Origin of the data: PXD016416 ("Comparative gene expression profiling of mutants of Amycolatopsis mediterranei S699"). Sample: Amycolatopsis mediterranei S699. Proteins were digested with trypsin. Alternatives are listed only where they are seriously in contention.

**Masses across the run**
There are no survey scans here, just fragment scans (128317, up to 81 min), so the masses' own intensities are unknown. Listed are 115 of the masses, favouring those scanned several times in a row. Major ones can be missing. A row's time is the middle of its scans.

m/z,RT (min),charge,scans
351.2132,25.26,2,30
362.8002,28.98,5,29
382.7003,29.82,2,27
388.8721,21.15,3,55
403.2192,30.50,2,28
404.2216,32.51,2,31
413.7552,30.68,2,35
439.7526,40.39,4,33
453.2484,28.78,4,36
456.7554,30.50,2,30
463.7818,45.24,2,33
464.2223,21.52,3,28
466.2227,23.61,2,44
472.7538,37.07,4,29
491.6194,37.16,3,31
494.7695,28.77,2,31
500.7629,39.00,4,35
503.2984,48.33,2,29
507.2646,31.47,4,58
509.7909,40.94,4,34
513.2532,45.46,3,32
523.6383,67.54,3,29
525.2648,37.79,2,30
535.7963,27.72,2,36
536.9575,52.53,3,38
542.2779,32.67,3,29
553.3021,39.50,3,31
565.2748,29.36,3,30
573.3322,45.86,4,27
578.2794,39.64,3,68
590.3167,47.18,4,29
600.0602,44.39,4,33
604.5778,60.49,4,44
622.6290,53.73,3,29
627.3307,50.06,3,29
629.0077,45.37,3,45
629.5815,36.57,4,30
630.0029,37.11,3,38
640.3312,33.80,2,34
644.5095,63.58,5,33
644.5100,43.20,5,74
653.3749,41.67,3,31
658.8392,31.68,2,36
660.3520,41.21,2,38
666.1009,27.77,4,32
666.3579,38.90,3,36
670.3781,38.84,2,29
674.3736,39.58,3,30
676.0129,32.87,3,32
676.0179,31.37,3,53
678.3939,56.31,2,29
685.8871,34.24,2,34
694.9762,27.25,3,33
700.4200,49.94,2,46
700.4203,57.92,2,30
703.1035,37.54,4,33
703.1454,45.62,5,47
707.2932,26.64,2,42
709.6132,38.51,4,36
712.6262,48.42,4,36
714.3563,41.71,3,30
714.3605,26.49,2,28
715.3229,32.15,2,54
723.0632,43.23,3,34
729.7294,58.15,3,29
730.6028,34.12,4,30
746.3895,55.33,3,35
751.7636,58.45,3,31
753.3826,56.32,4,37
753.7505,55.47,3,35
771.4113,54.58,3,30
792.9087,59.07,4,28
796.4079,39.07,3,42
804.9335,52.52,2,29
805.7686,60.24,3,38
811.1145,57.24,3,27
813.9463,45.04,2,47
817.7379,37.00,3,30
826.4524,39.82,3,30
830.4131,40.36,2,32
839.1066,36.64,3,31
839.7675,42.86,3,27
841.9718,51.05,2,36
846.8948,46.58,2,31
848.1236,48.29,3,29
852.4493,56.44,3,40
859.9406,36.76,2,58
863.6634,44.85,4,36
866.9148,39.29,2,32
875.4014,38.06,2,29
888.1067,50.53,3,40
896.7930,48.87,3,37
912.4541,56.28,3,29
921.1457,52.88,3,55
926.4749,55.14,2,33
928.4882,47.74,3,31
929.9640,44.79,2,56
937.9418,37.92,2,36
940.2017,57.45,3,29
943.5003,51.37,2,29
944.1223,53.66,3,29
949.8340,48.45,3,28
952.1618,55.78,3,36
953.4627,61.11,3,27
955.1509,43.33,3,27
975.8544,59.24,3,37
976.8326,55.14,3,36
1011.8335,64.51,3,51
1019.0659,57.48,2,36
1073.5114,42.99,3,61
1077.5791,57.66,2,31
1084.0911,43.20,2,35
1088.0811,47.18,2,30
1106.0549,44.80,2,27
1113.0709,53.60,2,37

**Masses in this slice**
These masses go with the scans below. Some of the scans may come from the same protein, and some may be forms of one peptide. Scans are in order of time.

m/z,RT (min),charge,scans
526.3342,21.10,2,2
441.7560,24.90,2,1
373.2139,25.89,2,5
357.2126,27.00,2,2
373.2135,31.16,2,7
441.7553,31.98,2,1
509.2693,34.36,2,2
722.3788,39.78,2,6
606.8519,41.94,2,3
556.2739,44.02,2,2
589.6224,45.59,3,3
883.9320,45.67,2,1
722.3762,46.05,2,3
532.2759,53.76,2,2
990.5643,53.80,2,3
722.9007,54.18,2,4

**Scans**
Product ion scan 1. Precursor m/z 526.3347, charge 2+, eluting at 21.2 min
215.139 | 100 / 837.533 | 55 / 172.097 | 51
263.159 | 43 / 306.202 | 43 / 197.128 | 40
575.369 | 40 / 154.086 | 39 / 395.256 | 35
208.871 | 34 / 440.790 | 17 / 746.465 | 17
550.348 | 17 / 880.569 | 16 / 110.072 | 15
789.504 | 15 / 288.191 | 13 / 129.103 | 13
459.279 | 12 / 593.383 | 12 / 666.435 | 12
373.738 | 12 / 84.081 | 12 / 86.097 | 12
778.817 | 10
Ranked matches: unknown

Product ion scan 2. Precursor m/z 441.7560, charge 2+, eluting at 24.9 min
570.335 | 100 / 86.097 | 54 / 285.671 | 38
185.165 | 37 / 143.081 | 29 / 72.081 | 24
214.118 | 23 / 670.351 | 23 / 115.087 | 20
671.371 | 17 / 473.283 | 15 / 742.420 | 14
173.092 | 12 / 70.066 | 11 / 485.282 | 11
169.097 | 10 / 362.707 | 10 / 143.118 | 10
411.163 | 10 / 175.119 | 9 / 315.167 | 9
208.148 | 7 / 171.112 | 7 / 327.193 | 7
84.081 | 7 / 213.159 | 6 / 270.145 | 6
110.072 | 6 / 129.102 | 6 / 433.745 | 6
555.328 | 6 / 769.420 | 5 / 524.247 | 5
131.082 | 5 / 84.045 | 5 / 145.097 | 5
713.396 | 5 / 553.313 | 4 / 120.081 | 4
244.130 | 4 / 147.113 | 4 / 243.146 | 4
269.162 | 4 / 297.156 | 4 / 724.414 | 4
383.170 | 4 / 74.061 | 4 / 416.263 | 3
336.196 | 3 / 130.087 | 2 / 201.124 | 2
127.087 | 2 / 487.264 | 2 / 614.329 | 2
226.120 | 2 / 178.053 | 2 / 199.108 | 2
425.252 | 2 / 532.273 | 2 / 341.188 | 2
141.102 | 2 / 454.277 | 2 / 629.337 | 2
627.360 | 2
Ranked matches:
#1 LVDTGHLK (near certain, 99%)
Peaks accounted for: 72.081 immonium V, 74.061 immonium T, 84.081 immonium K-NH3, 86.097 immonium L/I, 110.072 immonium H, 129.102 y1-H2O, 130.087 y1-NH3, 147.113 y1, 185.165 a2, 213.159 b2, 269.162 y5-H2O++, 411.163 internal DTGH, 454.277 y4, 555.328 y5, 670.351 y6, 769.420 y7
Looks chimeric with: AAATPGGIAR/2 at m/z 442.75, with 143.081 b2, 175.119 y1, 214.118 b3, 315.167 b4, 416.263 y4, 473.283 y5, 570.335 y6, 742.420 y8

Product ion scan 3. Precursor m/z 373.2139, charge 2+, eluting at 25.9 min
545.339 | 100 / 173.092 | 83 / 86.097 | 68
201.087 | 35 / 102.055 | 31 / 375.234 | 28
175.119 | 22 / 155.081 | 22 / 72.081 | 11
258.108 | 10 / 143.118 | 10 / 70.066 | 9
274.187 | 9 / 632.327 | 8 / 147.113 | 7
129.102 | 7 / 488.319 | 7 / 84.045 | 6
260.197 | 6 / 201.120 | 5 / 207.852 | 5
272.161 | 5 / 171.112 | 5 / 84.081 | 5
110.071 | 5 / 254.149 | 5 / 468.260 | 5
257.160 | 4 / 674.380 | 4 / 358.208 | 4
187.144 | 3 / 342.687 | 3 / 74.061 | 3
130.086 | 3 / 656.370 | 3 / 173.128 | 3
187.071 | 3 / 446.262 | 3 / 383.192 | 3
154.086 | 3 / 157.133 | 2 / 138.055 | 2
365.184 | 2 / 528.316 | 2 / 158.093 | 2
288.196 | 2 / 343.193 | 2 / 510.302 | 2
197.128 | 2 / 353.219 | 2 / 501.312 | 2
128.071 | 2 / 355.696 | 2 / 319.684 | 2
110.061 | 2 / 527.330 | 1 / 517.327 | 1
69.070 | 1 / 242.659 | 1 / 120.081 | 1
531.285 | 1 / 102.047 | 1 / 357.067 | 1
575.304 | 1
Ranked matches:
#1 AEGLTVR (near certain, 99%)
Peaks accounted for: 72.081 immonium V, 74.061 immonium T, 84.045 immonium E-H2O, 86.097 immonium L/I, 102.055 immonium E, 143.118 internal GL-CO, 158.093 y1-NH3, 171.112 internal GL, 173.092 a2, 175.119 y1, 187.071 internal EG, 201.087 b2, 254.149 internal GLT-H2O, 257.160 y2-NH3, 258.108 b3, 272.161 internal GLT, 274.187 y2, 358.208 y3-NH3, 375.234 y3, 488.319 y4, 527.330 y5-H2O, 528.316 y5-NH3, 545.339 y5, 656.370 y6-H2O, 674.380 y6

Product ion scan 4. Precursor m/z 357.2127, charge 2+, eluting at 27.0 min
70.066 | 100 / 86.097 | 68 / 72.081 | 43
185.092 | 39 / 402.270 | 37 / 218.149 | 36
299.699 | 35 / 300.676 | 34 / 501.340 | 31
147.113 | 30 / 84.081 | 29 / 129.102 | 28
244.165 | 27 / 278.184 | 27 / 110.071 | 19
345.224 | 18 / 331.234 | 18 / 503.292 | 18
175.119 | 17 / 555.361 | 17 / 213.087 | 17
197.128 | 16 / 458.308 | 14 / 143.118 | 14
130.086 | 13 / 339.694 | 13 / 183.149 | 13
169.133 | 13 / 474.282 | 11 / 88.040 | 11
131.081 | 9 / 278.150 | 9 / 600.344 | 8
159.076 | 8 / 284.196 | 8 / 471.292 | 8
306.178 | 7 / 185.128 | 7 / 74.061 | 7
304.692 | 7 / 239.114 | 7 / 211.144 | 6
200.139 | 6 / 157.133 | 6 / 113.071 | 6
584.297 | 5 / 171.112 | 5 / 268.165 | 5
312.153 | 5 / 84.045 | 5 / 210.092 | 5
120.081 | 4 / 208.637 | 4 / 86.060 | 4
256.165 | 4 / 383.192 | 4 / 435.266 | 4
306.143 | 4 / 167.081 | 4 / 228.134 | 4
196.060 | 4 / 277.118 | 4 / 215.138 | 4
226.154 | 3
Ranked matches:
#1 DPVALAK (very likely, 95%)
Peaks accounted for: 70.066 immonium P, 72.081 immonium V, 84.081 immonium K-NH3, 86.097 immonium L/I, 88.040 a1, 129.102 y1-H2O, 130.086 y1-NH3, 143.118 internal VA-CO, 147.113 y1, 157.133 internal AL-CO, 169.133 internal PV-CO, 171.112 internal VA, 185.092 a2, 185.128 internal AL, 197.128 internal PV, 200.139 y2-H2O, 213.087 b2, 218.149 y2, 256.165 internal ALA, 268.165 internal PVA, 284.196 internal VAL, 299.699 y6++, 312.153 b3, 331.234 y3, 383.192 b4, 402.270 y4, 501.340 y5

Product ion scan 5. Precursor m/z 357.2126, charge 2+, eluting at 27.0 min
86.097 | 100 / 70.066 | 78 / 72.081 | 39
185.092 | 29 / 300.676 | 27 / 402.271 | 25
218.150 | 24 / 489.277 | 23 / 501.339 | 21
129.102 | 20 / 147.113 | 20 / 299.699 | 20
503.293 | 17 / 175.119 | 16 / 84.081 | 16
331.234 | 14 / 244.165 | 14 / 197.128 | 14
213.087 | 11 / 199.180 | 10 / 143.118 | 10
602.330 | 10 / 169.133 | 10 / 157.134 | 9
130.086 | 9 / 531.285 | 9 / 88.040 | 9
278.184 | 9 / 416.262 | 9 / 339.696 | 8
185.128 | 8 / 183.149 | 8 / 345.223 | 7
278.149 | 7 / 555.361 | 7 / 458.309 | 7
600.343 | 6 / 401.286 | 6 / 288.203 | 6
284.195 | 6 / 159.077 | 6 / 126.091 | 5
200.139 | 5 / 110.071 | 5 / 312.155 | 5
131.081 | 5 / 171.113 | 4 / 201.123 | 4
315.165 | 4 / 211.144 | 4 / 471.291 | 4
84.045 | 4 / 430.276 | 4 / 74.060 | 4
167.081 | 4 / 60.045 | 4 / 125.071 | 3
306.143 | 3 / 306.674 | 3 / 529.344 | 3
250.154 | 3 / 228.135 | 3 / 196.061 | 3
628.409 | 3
Same precursor as scan 4 and at about the same time. Shared peaks include scan 4's b2, b3, y1, y2, y3, y4, y5 and y6++.
Ranked matches:
#1 DPVALAK (very likely, 95%)
Peaks accounted for: 70.066 immonium P, 72.081 immonium V, 84.081 immonium K-NH3, 86.097 immonium L/I, 88.040 a1, 129.102 y1-H2O, 130.086 y1-NH3, 143.118 internal VA-CO, 147.113 y1, 157.134 internal AL-CO, 169.133 internal PV-CO, 171.113 internal VA, 185.092 a2, 185.128 internal AL, 197.128 internal PV, 200.139 y2-H2O, 201.123 y2-NH3, 213.087 b2, 218.150 y2, 284.195 internal VAL, 299.699 y6++, 312.155 b3, 331.234 y3, 402.271 y4, 501.339 y5

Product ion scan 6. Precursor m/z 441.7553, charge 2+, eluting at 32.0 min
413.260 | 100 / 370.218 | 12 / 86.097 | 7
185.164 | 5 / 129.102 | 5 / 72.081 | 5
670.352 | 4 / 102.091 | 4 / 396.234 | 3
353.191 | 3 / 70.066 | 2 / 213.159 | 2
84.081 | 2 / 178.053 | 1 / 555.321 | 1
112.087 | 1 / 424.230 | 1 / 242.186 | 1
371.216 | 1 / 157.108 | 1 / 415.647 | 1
Same precursor as scan 2, but 7 min later. Shared peaks include that scan's b2, y5 and y6.
Ranked matches:
#1 LVDTGHLK (very likely, 90%)
Peaks accounted for: 72.081 immonium V, 84.081 immonium K-NH3, 86.097 immonium L/I, 129.102 y1-H2O, 185.164 a2, 213.159 b2, 242.186 y2-H2O, 555.321 y5, 670.352 y6

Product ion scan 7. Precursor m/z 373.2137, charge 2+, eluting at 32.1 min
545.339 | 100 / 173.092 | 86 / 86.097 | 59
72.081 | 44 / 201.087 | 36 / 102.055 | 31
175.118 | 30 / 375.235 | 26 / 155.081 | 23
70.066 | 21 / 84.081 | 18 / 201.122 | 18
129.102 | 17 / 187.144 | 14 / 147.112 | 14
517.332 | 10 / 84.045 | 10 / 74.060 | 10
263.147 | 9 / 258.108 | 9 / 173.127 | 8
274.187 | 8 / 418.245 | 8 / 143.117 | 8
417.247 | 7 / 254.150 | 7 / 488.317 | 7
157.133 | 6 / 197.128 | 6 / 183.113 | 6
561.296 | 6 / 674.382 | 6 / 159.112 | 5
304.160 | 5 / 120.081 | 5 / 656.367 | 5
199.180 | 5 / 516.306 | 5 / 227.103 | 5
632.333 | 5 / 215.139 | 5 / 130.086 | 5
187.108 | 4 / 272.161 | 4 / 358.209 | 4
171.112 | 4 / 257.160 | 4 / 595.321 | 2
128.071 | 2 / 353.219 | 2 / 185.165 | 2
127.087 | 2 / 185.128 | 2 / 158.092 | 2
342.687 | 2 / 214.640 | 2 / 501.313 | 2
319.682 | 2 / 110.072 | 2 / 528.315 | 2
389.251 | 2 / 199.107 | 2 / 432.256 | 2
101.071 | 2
Same precursor as scan 3, but 6 min later. Shared peaks include that scan's b2, b3, y1, y2, y3, y4, y5 and y6.
Ranked matches:
#1 AEGLTVR (near certain, 99%)
Peaks accounted for: 72.081 immonium V, 74.060 immonium T, 84.045 immonium E-H2O, 86.097 immonium L/I, 102.055 immonium E, 143.117 internal GL-CO, 158.092 y1-NH3, 171.112 internal GL, 173.092 a2, 173.127 internal TV-CO, 175.118 y1, 183.113 internal TV-H2O, 187.144 internal LT-CO, 197.128 internal LT-H2O, 201.087 b2, 201.122 internal TV, 215.139 internal LT, 254.150 internal GLT-H2O, 257.160 y2-NH3, 258.108 b3, 272.161 internal GLT, 274.187 y2, 358.209 y3-NH3, 375.235 y3, 488.317 y4, 528.315 y5-NH3, 545.339 y5, 656.367 y6-H2O, 674.382 y6

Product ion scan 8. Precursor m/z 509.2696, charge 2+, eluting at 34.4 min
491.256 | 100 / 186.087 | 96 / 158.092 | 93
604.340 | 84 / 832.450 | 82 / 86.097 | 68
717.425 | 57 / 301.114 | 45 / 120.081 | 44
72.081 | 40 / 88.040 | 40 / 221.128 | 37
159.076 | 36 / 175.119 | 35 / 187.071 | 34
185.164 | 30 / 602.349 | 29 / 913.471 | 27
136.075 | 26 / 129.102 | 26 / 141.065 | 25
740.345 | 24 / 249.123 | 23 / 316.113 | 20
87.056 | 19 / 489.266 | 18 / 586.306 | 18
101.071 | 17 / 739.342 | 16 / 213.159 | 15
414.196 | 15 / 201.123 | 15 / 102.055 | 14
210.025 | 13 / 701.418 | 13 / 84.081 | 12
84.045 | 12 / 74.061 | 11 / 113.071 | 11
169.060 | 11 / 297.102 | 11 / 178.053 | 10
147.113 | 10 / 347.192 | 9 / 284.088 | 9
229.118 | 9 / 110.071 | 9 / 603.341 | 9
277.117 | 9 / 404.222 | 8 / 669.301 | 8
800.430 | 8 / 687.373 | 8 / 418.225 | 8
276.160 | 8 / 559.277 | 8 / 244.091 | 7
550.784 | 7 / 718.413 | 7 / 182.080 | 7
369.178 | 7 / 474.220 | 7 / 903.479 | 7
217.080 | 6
Ranked matches:
#1 NADLISQTR (near certain, 99%)
Peaks accounted for: 74.061 immonium T, 84.045 immonium Q-NH3, 86.097 immonium L/I, 87.056 a1, 88.040 immonium D, 101.071 immonium Q, 158.092 a2, 159.076 internal AD-CO, 169.060 b2-NH3, 175.119 y1, 186.087 b2, 187.071 internal AD, 201.123 internal IS, 229.118 internal DL, 284.088 b3-NH3, 301.114 b3, 404.222 y3, 414.196 b4, 491.256 y4, 604.340 y5, 717.425 y6, 832.450 y7, 903.479 y8

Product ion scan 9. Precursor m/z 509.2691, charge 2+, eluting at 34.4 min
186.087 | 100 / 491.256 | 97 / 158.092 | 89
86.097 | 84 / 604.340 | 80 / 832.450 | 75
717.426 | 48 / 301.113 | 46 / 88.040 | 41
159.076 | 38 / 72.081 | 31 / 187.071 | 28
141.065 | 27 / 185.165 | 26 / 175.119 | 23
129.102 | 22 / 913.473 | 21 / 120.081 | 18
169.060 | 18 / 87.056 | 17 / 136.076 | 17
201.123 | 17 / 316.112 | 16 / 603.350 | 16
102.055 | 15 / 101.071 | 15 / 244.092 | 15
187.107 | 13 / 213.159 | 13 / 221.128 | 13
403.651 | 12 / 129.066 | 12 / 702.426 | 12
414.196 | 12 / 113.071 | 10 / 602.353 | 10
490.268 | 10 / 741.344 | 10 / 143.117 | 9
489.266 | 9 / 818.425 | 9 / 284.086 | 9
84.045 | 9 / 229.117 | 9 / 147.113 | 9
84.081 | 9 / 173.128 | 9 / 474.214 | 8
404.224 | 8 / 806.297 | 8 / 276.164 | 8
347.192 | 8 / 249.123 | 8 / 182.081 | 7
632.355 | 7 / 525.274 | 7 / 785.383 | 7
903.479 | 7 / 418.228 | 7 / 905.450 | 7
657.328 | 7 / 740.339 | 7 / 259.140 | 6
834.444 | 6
Same precursor as scan 8 and at about the same time. Shared peaks include that scan's b4, y1, y3, y4, y5, y6, y7 and y8.
Ranked matches:
#1 NADLISQTR (near certain, 99%)
Peaks accounted for: 84.045 immonium Q-NH3, 86.097 immonium L/I, 87.056 a1, 88.040 immonium D, 101.071 immonium Q, 158.092 a2, 159.076 internal AD-CO, 169.060 b2-NH3, 173.128 internal IS-CO, 175.119 y1, 186.087 b2, 187.071 internal AD, 201.123 internal IS, 229.117 internal DL, 259.140 y2-NH3, 276.164 y2, 284.086 b3-NH3, 301.113 b3, 404.224 y3, 414.196 b4, 491.256 y4, 604.340 y5, 717.426 y6, 832.450 y7, 903.479 y8

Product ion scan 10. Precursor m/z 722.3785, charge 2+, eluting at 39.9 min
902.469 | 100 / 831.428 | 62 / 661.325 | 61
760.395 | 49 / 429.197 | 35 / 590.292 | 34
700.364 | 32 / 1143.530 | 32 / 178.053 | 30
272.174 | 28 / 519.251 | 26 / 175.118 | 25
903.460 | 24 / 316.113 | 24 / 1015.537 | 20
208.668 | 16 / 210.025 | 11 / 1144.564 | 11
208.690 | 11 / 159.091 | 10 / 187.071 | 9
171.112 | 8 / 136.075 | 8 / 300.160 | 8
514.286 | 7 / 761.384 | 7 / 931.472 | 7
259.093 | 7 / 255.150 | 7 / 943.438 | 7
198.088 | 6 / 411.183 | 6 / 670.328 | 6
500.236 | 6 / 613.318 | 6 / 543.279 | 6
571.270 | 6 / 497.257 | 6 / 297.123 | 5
Ranked matches:
#1 LGEEIAAVAAGGETR (near certain, 99%)
Peaks accounted for: 171.112 b2, 175.118 y1, 187.071 internal GE, 259.093 internal EE, 316.113 internal GEE, 411.183 b4-H2O, 429.197 b4, 519.251 y5, 590.292 y6, 613.318 b6, 661.325 y7, 760.395 y8, 831.428 y9, 902.469 y10

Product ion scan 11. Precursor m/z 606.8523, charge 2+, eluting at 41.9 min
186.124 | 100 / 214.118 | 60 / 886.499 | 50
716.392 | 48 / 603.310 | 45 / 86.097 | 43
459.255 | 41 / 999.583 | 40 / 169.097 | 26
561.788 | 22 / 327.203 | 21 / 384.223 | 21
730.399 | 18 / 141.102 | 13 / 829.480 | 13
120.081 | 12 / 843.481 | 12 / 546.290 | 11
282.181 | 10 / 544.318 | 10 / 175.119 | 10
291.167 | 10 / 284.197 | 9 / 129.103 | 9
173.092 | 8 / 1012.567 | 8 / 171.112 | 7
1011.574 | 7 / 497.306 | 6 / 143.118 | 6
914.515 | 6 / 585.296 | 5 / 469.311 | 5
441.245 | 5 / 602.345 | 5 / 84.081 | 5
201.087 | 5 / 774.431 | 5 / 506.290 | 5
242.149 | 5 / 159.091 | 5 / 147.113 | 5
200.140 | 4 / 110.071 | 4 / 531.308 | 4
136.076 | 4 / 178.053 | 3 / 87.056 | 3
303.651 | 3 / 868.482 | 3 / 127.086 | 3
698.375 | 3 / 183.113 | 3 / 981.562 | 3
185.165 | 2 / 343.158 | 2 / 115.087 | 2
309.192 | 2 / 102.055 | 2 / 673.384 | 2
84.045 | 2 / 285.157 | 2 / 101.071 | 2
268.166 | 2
Ranked matches:
#1 NVLGIIGSPASGK (near certain, 99%)
Peaks accounted for: 84.081 immonium K-NH3, 86.097 immonium L/I, 87.056 a1, 129.103 y1-H2O, 141.102 internal PA-CO, 143.118 internal LG-CO, 147.113 y1, 169.097 internal PA, 171.112 internal LG, 186.124 a2, 214.118 b2, 284.197 internal LGI, 291.167 y3, 309.192 b3-H2O, 327.203 b3, 343.158 internal SPAS, 384.223 b4, 441.245 y5-H2O, 459.255 y5, 469.311 a5, 497.306 b5, 546.290 y6, 585.296 y7-H2O, 603.310 y7, 716.392 y8, 829.480 y9, 868.482 y10-H2O, 886.499 y10, 981.562 y11-H2O, 999.583 y11

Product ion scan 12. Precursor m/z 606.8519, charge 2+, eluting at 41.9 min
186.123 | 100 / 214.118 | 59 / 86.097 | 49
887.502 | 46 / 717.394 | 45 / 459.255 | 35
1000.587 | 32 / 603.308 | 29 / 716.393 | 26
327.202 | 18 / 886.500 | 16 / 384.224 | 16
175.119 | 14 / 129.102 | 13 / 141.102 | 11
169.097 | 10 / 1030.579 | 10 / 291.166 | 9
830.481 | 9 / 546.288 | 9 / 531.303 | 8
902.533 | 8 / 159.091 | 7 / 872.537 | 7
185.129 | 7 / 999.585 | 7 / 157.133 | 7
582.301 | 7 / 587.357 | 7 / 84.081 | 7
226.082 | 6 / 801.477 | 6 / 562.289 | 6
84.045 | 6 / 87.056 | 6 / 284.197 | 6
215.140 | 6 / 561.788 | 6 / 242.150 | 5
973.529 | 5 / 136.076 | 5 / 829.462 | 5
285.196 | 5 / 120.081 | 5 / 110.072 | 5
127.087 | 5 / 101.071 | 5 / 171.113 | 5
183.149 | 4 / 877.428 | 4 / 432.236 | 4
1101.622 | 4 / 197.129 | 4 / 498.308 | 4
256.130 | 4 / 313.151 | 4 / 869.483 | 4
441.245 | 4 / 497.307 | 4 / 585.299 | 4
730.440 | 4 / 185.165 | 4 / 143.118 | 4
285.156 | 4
Same precursor as scan 11 and at about the same time. Recurring here: scan 11's b5, y3, y5, y6, y7, y8, y10 and y11.
Ranked matches:
#1 NVLGIIGSPASGK (near certain, 99%)
Peaks accounted for: 84.081 immonium K-NH3, 86.097 immonium L/I, 87.056 a1, 129.102 y1-H2O, 141.102 internal PA-CO, 143.118 internal LG-CO, 169.097 internal PA, 171.113 internal LG, 186.123 a2, 214.118 b2, 256.130 internal SPA, 284.197 internal LGI, 291.166 y3, 313.151 internal GSPA, 327.202 b3, 384.224 b4, 441.245 y5-H2O, 459.255 y5, 497.307 b5, 546.288 y6, 585.299 y7-H2O, 603.308 y7, 716.393 y8, 886.500 y10, 999.585 y11

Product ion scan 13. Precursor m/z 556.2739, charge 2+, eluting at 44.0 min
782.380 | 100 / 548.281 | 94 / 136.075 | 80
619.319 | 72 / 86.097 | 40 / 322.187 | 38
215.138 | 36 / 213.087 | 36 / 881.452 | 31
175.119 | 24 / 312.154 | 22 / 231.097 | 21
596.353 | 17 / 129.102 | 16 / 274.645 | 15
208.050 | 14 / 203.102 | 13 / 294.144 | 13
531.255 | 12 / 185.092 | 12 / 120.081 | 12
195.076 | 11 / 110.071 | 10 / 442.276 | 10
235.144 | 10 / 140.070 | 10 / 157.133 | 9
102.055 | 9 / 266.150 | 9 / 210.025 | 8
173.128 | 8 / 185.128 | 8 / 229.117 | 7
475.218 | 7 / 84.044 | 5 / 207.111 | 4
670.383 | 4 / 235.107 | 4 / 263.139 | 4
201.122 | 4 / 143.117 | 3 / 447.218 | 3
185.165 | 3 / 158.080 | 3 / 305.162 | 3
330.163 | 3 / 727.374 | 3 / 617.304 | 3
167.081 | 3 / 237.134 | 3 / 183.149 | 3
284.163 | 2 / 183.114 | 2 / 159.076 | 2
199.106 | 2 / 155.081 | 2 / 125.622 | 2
Ranked matches:
#1 ETVYAPEFR (near certain, 99%)
Peaks accounted for: 84.044 immonium E-H2O, 102.055 a1, 120.081 immonium F, 136.075 immonium Y, 173.128 internal TV-CO, 175.119 y1, 183.114 internal TV-H2O, 201.122 internal TV, 203.102 a2, 207.111 internal YA-CO, 213.087 b2-H2O, 231.097 b2, 235.107 internal YA, 235.144 internal VY-CO, 263.139 internal VY, 274.645 y4++, 305.162 y2-NH3, 312.154 b3-H2O, 322.187 y2, 330.163 b3, 475.218 b4-H2O, 531.255 y4-NH3, 548.281 y4, 619.319 y5, 782.380 y6, 881.452 y7

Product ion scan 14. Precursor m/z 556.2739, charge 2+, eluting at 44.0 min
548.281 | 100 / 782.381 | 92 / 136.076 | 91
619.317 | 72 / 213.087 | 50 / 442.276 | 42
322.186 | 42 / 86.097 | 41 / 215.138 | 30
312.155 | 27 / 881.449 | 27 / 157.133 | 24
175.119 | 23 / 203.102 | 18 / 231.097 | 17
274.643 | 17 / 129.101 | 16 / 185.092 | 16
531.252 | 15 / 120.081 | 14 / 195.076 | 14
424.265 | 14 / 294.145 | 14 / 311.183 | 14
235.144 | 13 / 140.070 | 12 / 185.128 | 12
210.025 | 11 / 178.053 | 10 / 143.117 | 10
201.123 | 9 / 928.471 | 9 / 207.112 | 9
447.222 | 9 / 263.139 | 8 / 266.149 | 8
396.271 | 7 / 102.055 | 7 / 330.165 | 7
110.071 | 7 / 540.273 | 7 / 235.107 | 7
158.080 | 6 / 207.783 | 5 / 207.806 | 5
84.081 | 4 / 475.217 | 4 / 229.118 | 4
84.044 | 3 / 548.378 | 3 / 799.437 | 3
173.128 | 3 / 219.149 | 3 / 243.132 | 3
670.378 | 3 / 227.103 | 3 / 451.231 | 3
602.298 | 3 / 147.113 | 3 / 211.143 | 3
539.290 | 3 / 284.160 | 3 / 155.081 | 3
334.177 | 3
The same precursor as scan 13 and at about the same time. Shared peaks include scan 13's b3, y1, y2, y4, y4++, y5, y6 and y7.
Ranked matches:
#1 ETVYAPEFR (near certain, 99%)
Peaks accounted for: 84.044 immonium E-H2O, 102.055 a1, 120.081 immonium F, 136.076 immonium Y, 173.128 internal TV-CO, 175.119 y1, 201.123 internal TV, 203.102 a2, 207.112 internal YA-CO, 213.087 b2-H2O, 227.103 internal PE, 231.097 b2, 235.107 internal YA, 235.144 internal VY-CO, 263.139 internal VY, 274.643 y4++, 312.155 b3-H2O, 322.186 y2, 330.165 b3, 334.177 internal VYA, 451.231 y3, 475.217 b4-H2O, 531.252 y4-NH3, 548.281 y4, 619.317 y5, 782.381 y6, 881.449 y7

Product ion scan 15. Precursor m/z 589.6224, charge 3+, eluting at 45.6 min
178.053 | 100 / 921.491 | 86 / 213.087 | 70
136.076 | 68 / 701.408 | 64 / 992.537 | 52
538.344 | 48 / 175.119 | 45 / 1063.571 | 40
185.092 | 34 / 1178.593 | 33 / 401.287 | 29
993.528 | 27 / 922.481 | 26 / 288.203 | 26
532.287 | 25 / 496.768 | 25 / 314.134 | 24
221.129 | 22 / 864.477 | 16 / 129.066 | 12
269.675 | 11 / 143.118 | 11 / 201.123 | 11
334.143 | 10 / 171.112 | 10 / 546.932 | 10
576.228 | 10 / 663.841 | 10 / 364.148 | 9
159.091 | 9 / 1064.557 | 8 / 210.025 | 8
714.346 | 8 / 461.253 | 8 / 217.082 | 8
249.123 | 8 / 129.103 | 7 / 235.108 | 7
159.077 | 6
Ranked matches:
#1 GAPDTFDAAGYYHLIR (near certain, 99%)
Peaks accounted for: 129.066 b2, 136.076 immonium Y, 175.119 y1, 185.092 internal PD-CO, 213.087 internal PD, 217.082 internal DT, 221.129 internal TF-CO, 249.123 internal TF, 269.675 y4++, 288.203 y2, 314.134 internal PDT, 364.148 internal DTF, 401.287 y3, 461.253 y7++, 496.768 y8++, 532.287 y9++, 538.344 y4, 546.932 y14+++, 576.228 internal PDTFD, 701.408 y5, 864.477 y6, 921.491 y7, 992.537 y8, 1063.571 y9, 1178.593 y10

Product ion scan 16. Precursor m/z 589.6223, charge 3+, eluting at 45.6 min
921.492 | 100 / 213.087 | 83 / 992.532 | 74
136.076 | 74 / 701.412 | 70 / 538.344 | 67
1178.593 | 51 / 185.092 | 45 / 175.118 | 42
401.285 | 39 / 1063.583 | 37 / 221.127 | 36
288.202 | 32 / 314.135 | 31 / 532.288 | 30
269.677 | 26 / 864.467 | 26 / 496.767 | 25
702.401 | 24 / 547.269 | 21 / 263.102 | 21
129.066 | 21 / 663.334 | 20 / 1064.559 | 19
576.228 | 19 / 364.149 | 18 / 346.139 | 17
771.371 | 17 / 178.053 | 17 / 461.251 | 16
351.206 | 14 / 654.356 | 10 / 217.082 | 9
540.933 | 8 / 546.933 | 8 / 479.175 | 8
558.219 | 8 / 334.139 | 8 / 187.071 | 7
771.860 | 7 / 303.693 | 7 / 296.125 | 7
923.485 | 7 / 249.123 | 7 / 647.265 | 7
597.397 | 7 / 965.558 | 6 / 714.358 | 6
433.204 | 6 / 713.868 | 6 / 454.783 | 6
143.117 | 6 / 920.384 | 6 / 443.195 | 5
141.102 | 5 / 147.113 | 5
The same precursor as scan 15 and at about the same time. The peaks in common include scan 15's y6, y7, y7++, y8, y8++, y9++, y10 and y14+++.
Ranked matches:
#1 GAPDTFDAAGYYHLIR (near certain, 99%)
Peaks accounted for: 129.066 b2, 136.076 immonium Y, 175.118 y1, 185.092 internal PD-CO, 187.071 internal DA, 213.087 internal PD, 217.082 internal DT, 221.127 internal TF-CO, 249.123 internal TF, 263.102 internal FD, 269.677 y4++, 288.202 y2, 296.125 internal PDT-H2O, 314.135 internal PDT, 334.139 internal FDA, 346.139 internal DTF-H2O, 351.206 y5++, 364.149 internal DTF, 401.285 y3, 461.251 y7++, 479.175 internal DTFD, 496.767 y8++, 532.288 y9++, 538.344 y4, 546.933 y14+++, 576.228 internal PDTFD, 647.265 internal PDTFDA, 663.334 y11++, 701.412 y5, 713.868 y12++, 771.371 y13++, 864.467 y6, 921.492 y7, 992.532 y8, 1178.593 y10

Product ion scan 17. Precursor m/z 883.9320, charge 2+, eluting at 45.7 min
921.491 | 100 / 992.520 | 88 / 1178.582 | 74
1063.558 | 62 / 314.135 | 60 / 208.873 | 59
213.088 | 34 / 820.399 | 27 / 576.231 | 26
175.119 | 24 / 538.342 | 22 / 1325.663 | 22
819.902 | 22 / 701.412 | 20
Same neutral mass as scan 15, in a different charge state and at about the same time. The peaks in common include scan 15's y1, y4, y5, y7, y8, y9 and y10.
Ranked matches:
#1 GAPDTFDAAGYYHLIR (near certain, 99%)
Peaks accounted for: 175.119 y1, 213.088 internal PD, 314.135 internal PDT, 538.342 y4, 576.231 internal PDTFD, 701.412 y5, 819.902 y14++, 820.399 y14++ iso1, 921.491 y7, 992.520 y8, 1063.558 y9, 1178.582 y10, 1325.663 y11

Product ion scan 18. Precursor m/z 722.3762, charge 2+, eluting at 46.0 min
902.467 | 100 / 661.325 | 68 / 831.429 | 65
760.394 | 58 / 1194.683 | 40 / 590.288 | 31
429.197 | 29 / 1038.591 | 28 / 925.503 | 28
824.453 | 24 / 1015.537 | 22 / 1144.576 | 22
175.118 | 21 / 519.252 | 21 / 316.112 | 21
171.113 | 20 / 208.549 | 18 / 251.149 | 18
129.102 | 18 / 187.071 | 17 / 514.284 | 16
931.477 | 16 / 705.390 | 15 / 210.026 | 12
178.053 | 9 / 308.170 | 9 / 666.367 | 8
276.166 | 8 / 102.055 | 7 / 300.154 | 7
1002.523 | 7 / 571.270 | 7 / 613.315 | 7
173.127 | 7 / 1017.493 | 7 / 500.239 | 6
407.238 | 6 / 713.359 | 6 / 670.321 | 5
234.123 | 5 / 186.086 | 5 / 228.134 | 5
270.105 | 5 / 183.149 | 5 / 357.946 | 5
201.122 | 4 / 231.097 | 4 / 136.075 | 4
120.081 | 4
Same precursor as scan 10, but 6 min later. Shared peaks include scan 10's b6, y1, y5, y6, y7, y8, y9 and y10.
Ranked matches:
#1 LGEEIAAVAAGGETR (near certain, 99%)
Peaks accounted for: 102.055 immonium E, 171.113 b2, 175.118 y1, 186.086 internal AGG, 187.071 internal GE, 231.097 internal ET, 276.166 y2, 300.154 b3, 316.112 internal GEE, 429.197 b4, 519.252 y5, 590.288 y6, 613.315 b6, 661.325 y7, 760.394 y8, 831.429 y9, 902.467 y10, 925.503 b10
Looks chimeric with: LHGVITPSPSPLAR/2 at m/z 722.92, with 251.149 b2, 308.170 b3, 407.238 b4, 1038.591 y10, 1194.683 y12

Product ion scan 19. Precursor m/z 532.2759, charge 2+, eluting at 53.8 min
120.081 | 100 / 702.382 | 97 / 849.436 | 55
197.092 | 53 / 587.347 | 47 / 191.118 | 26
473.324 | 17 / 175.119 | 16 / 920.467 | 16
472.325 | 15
Ranked matches:
#1 [Acetyl]-TAFDDLLAR (near certain, 99%)
Peaks accounted for: 120.081 immonium F, 175.119 y1, 197.092 b2-H2O, 472.325 y4, 587.347 y5, 702.382 y6, 849.436 y7, 920.467 y8

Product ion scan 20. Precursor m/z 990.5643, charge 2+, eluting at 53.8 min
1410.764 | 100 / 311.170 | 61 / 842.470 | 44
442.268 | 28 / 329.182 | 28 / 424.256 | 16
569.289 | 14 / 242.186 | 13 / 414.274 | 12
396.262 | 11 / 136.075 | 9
Ranked matches:
#1 AGLSLKPGTALEPWLDALK (toss-up, 60%)
Peaks accounted for: 242.186 y2-H2O, 311.170 b4-H2O, 329.182 b4, 396.262 internal LKPG, 414.274 a5, 424.256 b5-H2O, 442.268 b5, 569.289 internal PGTALE, 842.470 y7, 1410.764 y13

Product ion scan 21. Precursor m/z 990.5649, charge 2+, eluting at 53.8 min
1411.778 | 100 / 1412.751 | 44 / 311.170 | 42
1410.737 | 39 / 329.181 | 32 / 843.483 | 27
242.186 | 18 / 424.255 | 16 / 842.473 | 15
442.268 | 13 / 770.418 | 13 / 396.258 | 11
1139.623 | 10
Ranked matches:
#1 AGLSLKPGTALEPWLDALK (toss-up, 60%)
Peaks accounted for: 242.186 y2-H2O, 311.170 b4-H2O, 329.181 b4, 396.258 internal LKPG, 424.255 b5-H2O, 442.268 b5, 842.473 y7, 1410.737 y13

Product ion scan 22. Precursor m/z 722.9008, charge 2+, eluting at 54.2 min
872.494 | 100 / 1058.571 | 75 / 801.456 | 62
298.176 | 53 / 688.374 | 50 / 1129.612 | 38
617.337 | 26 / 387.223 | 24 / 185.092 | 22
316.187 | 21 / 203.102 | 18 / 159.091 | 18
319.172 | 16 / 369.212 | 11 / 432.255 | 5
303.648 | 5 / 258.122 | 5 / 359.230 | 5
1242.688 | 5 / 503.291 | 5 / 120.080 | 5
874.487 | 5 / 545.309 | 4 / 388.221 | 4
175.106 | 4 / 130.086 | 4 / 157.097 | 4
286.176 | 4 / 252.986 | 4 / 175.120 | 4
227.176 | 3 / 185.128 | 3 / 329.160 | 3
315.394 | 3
Ranked matches:
#1 TTLAWALANALGSR (near certain, 99%)
Peaks accounted for: 159.091 immonium W, 175.106 a2, 175.120 y1, 185.092 b2-H2O, 185.128 internal LA, 203.102 b2, 258.122 internal AW, 286.176 internal TLA, 298.176 b3-H2O, 316.187 b3, 319.172 y3, 329.160 internal AWA, 359.230 a4, 369.212 b4-H2O, 387.223 b4, 432.255 y4, 503.291 y5, 617.337 y6, 688.374 y7, 801.456 y8, 872.494 y9, 1058.571 y10, 1129.612 y11, 1242.688 y12

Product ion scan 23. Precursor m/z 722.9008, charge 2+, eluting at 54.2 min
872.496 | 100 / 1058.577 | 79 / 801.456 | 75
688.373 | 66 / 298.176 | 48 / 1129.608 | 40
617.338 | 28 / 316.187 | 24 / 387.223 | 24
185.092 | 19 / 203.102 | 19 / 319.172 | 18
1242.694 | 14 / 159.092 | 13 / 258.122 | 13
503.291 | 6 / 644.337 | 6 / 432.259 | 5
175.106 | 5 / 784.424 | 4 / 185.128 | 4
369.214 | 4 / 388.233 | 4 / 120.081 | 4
Same precursor as scan 22 and at about the same time. Shared peaks include scan 22's y5, y6, y7, y8, y9, y10, y11 and y12.
Ranked matches:
#1 TTLAWALANALGSR (near certain, 99%)
Peaks accounted for: 159.092 immonium W, 175.106 a2, 185.092 b2-H2O, 185.128 internal LA, 203.102 b2, 258.122 internal AW, 298.176 b3-H2O, 316.187 b3, 319.172 y3, 369.214 b4-H2O, 387.223 b4, 432.259 y4, 503.291 y5, 617.338 y6, 644.337 b6, 688.373 y7, 784.424 y8-NH3, 801.456 y8, 872.496 y9, 1058.577 y10, 1129.608 y11, 1242.694 y12

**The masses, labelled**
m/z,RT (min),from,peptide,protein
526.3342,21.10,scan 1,not assigned,-
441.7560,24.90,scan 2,LVDTGHLK,rpe
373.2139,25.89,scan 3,AEGLTVR,Fructose transport system kinase (A0A9R0UFN7)
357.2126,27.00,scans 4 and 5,DPVALAK,rpe
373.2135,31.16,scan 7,AEGLTVR,Fructose transport system kinase (A0A9R0UFN7)
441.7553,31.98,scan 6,LVDTGHLK,rpe
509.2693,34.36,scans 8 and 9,NADLISQTR,Fructose transport system kinase (A0A9R0UFN7)
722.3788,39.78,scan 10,LGEEIAAVAAGGETR,rpe
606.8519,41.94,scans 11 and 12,NVLGIIGSPASGK,Fructose transport system kinase (A0A9R0UFN7)
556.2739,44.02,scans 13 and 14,ETVYAPEFR,Fructose transport system kinase (A0A9R0UFN7)
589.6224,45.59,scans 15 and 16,GAPDTFDAAGYYHLIR,Fructose transport system kinase (A0A9R0UFN7)
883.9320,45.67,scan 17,GAPDTFDAAGYYHLIR,Fructose transport system kinase (A0A9R0UFN7)
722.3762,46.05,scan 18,LGEEIAAVAAGGETR,rpe
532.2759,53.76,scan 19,[Acetyl]-TAFDDLLAR,Fructose transport system kinase (A0A9R0UFN7)
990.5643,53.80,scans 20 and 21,AGLSLKPGTALEPWLDALK (uncertain),"rpe, if the peptide is right"
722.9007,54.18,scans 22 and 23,TTLAWALANALGSR,Fructose transport system kinase (A0A9R0UFN7)

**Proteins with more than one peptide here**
- Scans 2, 4, 5, 6, 10 and 18: 3 peptides of Ribulose-phosphate 3-epimerase (rpe, A0A9R0NVH4). These scans cover residues 14-28, 96-102 and 162-169 of its 223 residues. Scans 20 and 21 may belong here too.
- Scans 3, 7, 8, 9, 11, 12, 13, 14, 15, 16, 17, 19, 22 and 23: 7 peptides of Fructose transport system kinase (RAM_46850, A0A9R0UFN7). These scans cover residues 2-17, 21-47, 73-88, 95-103 and 186-194 of its 211 residues.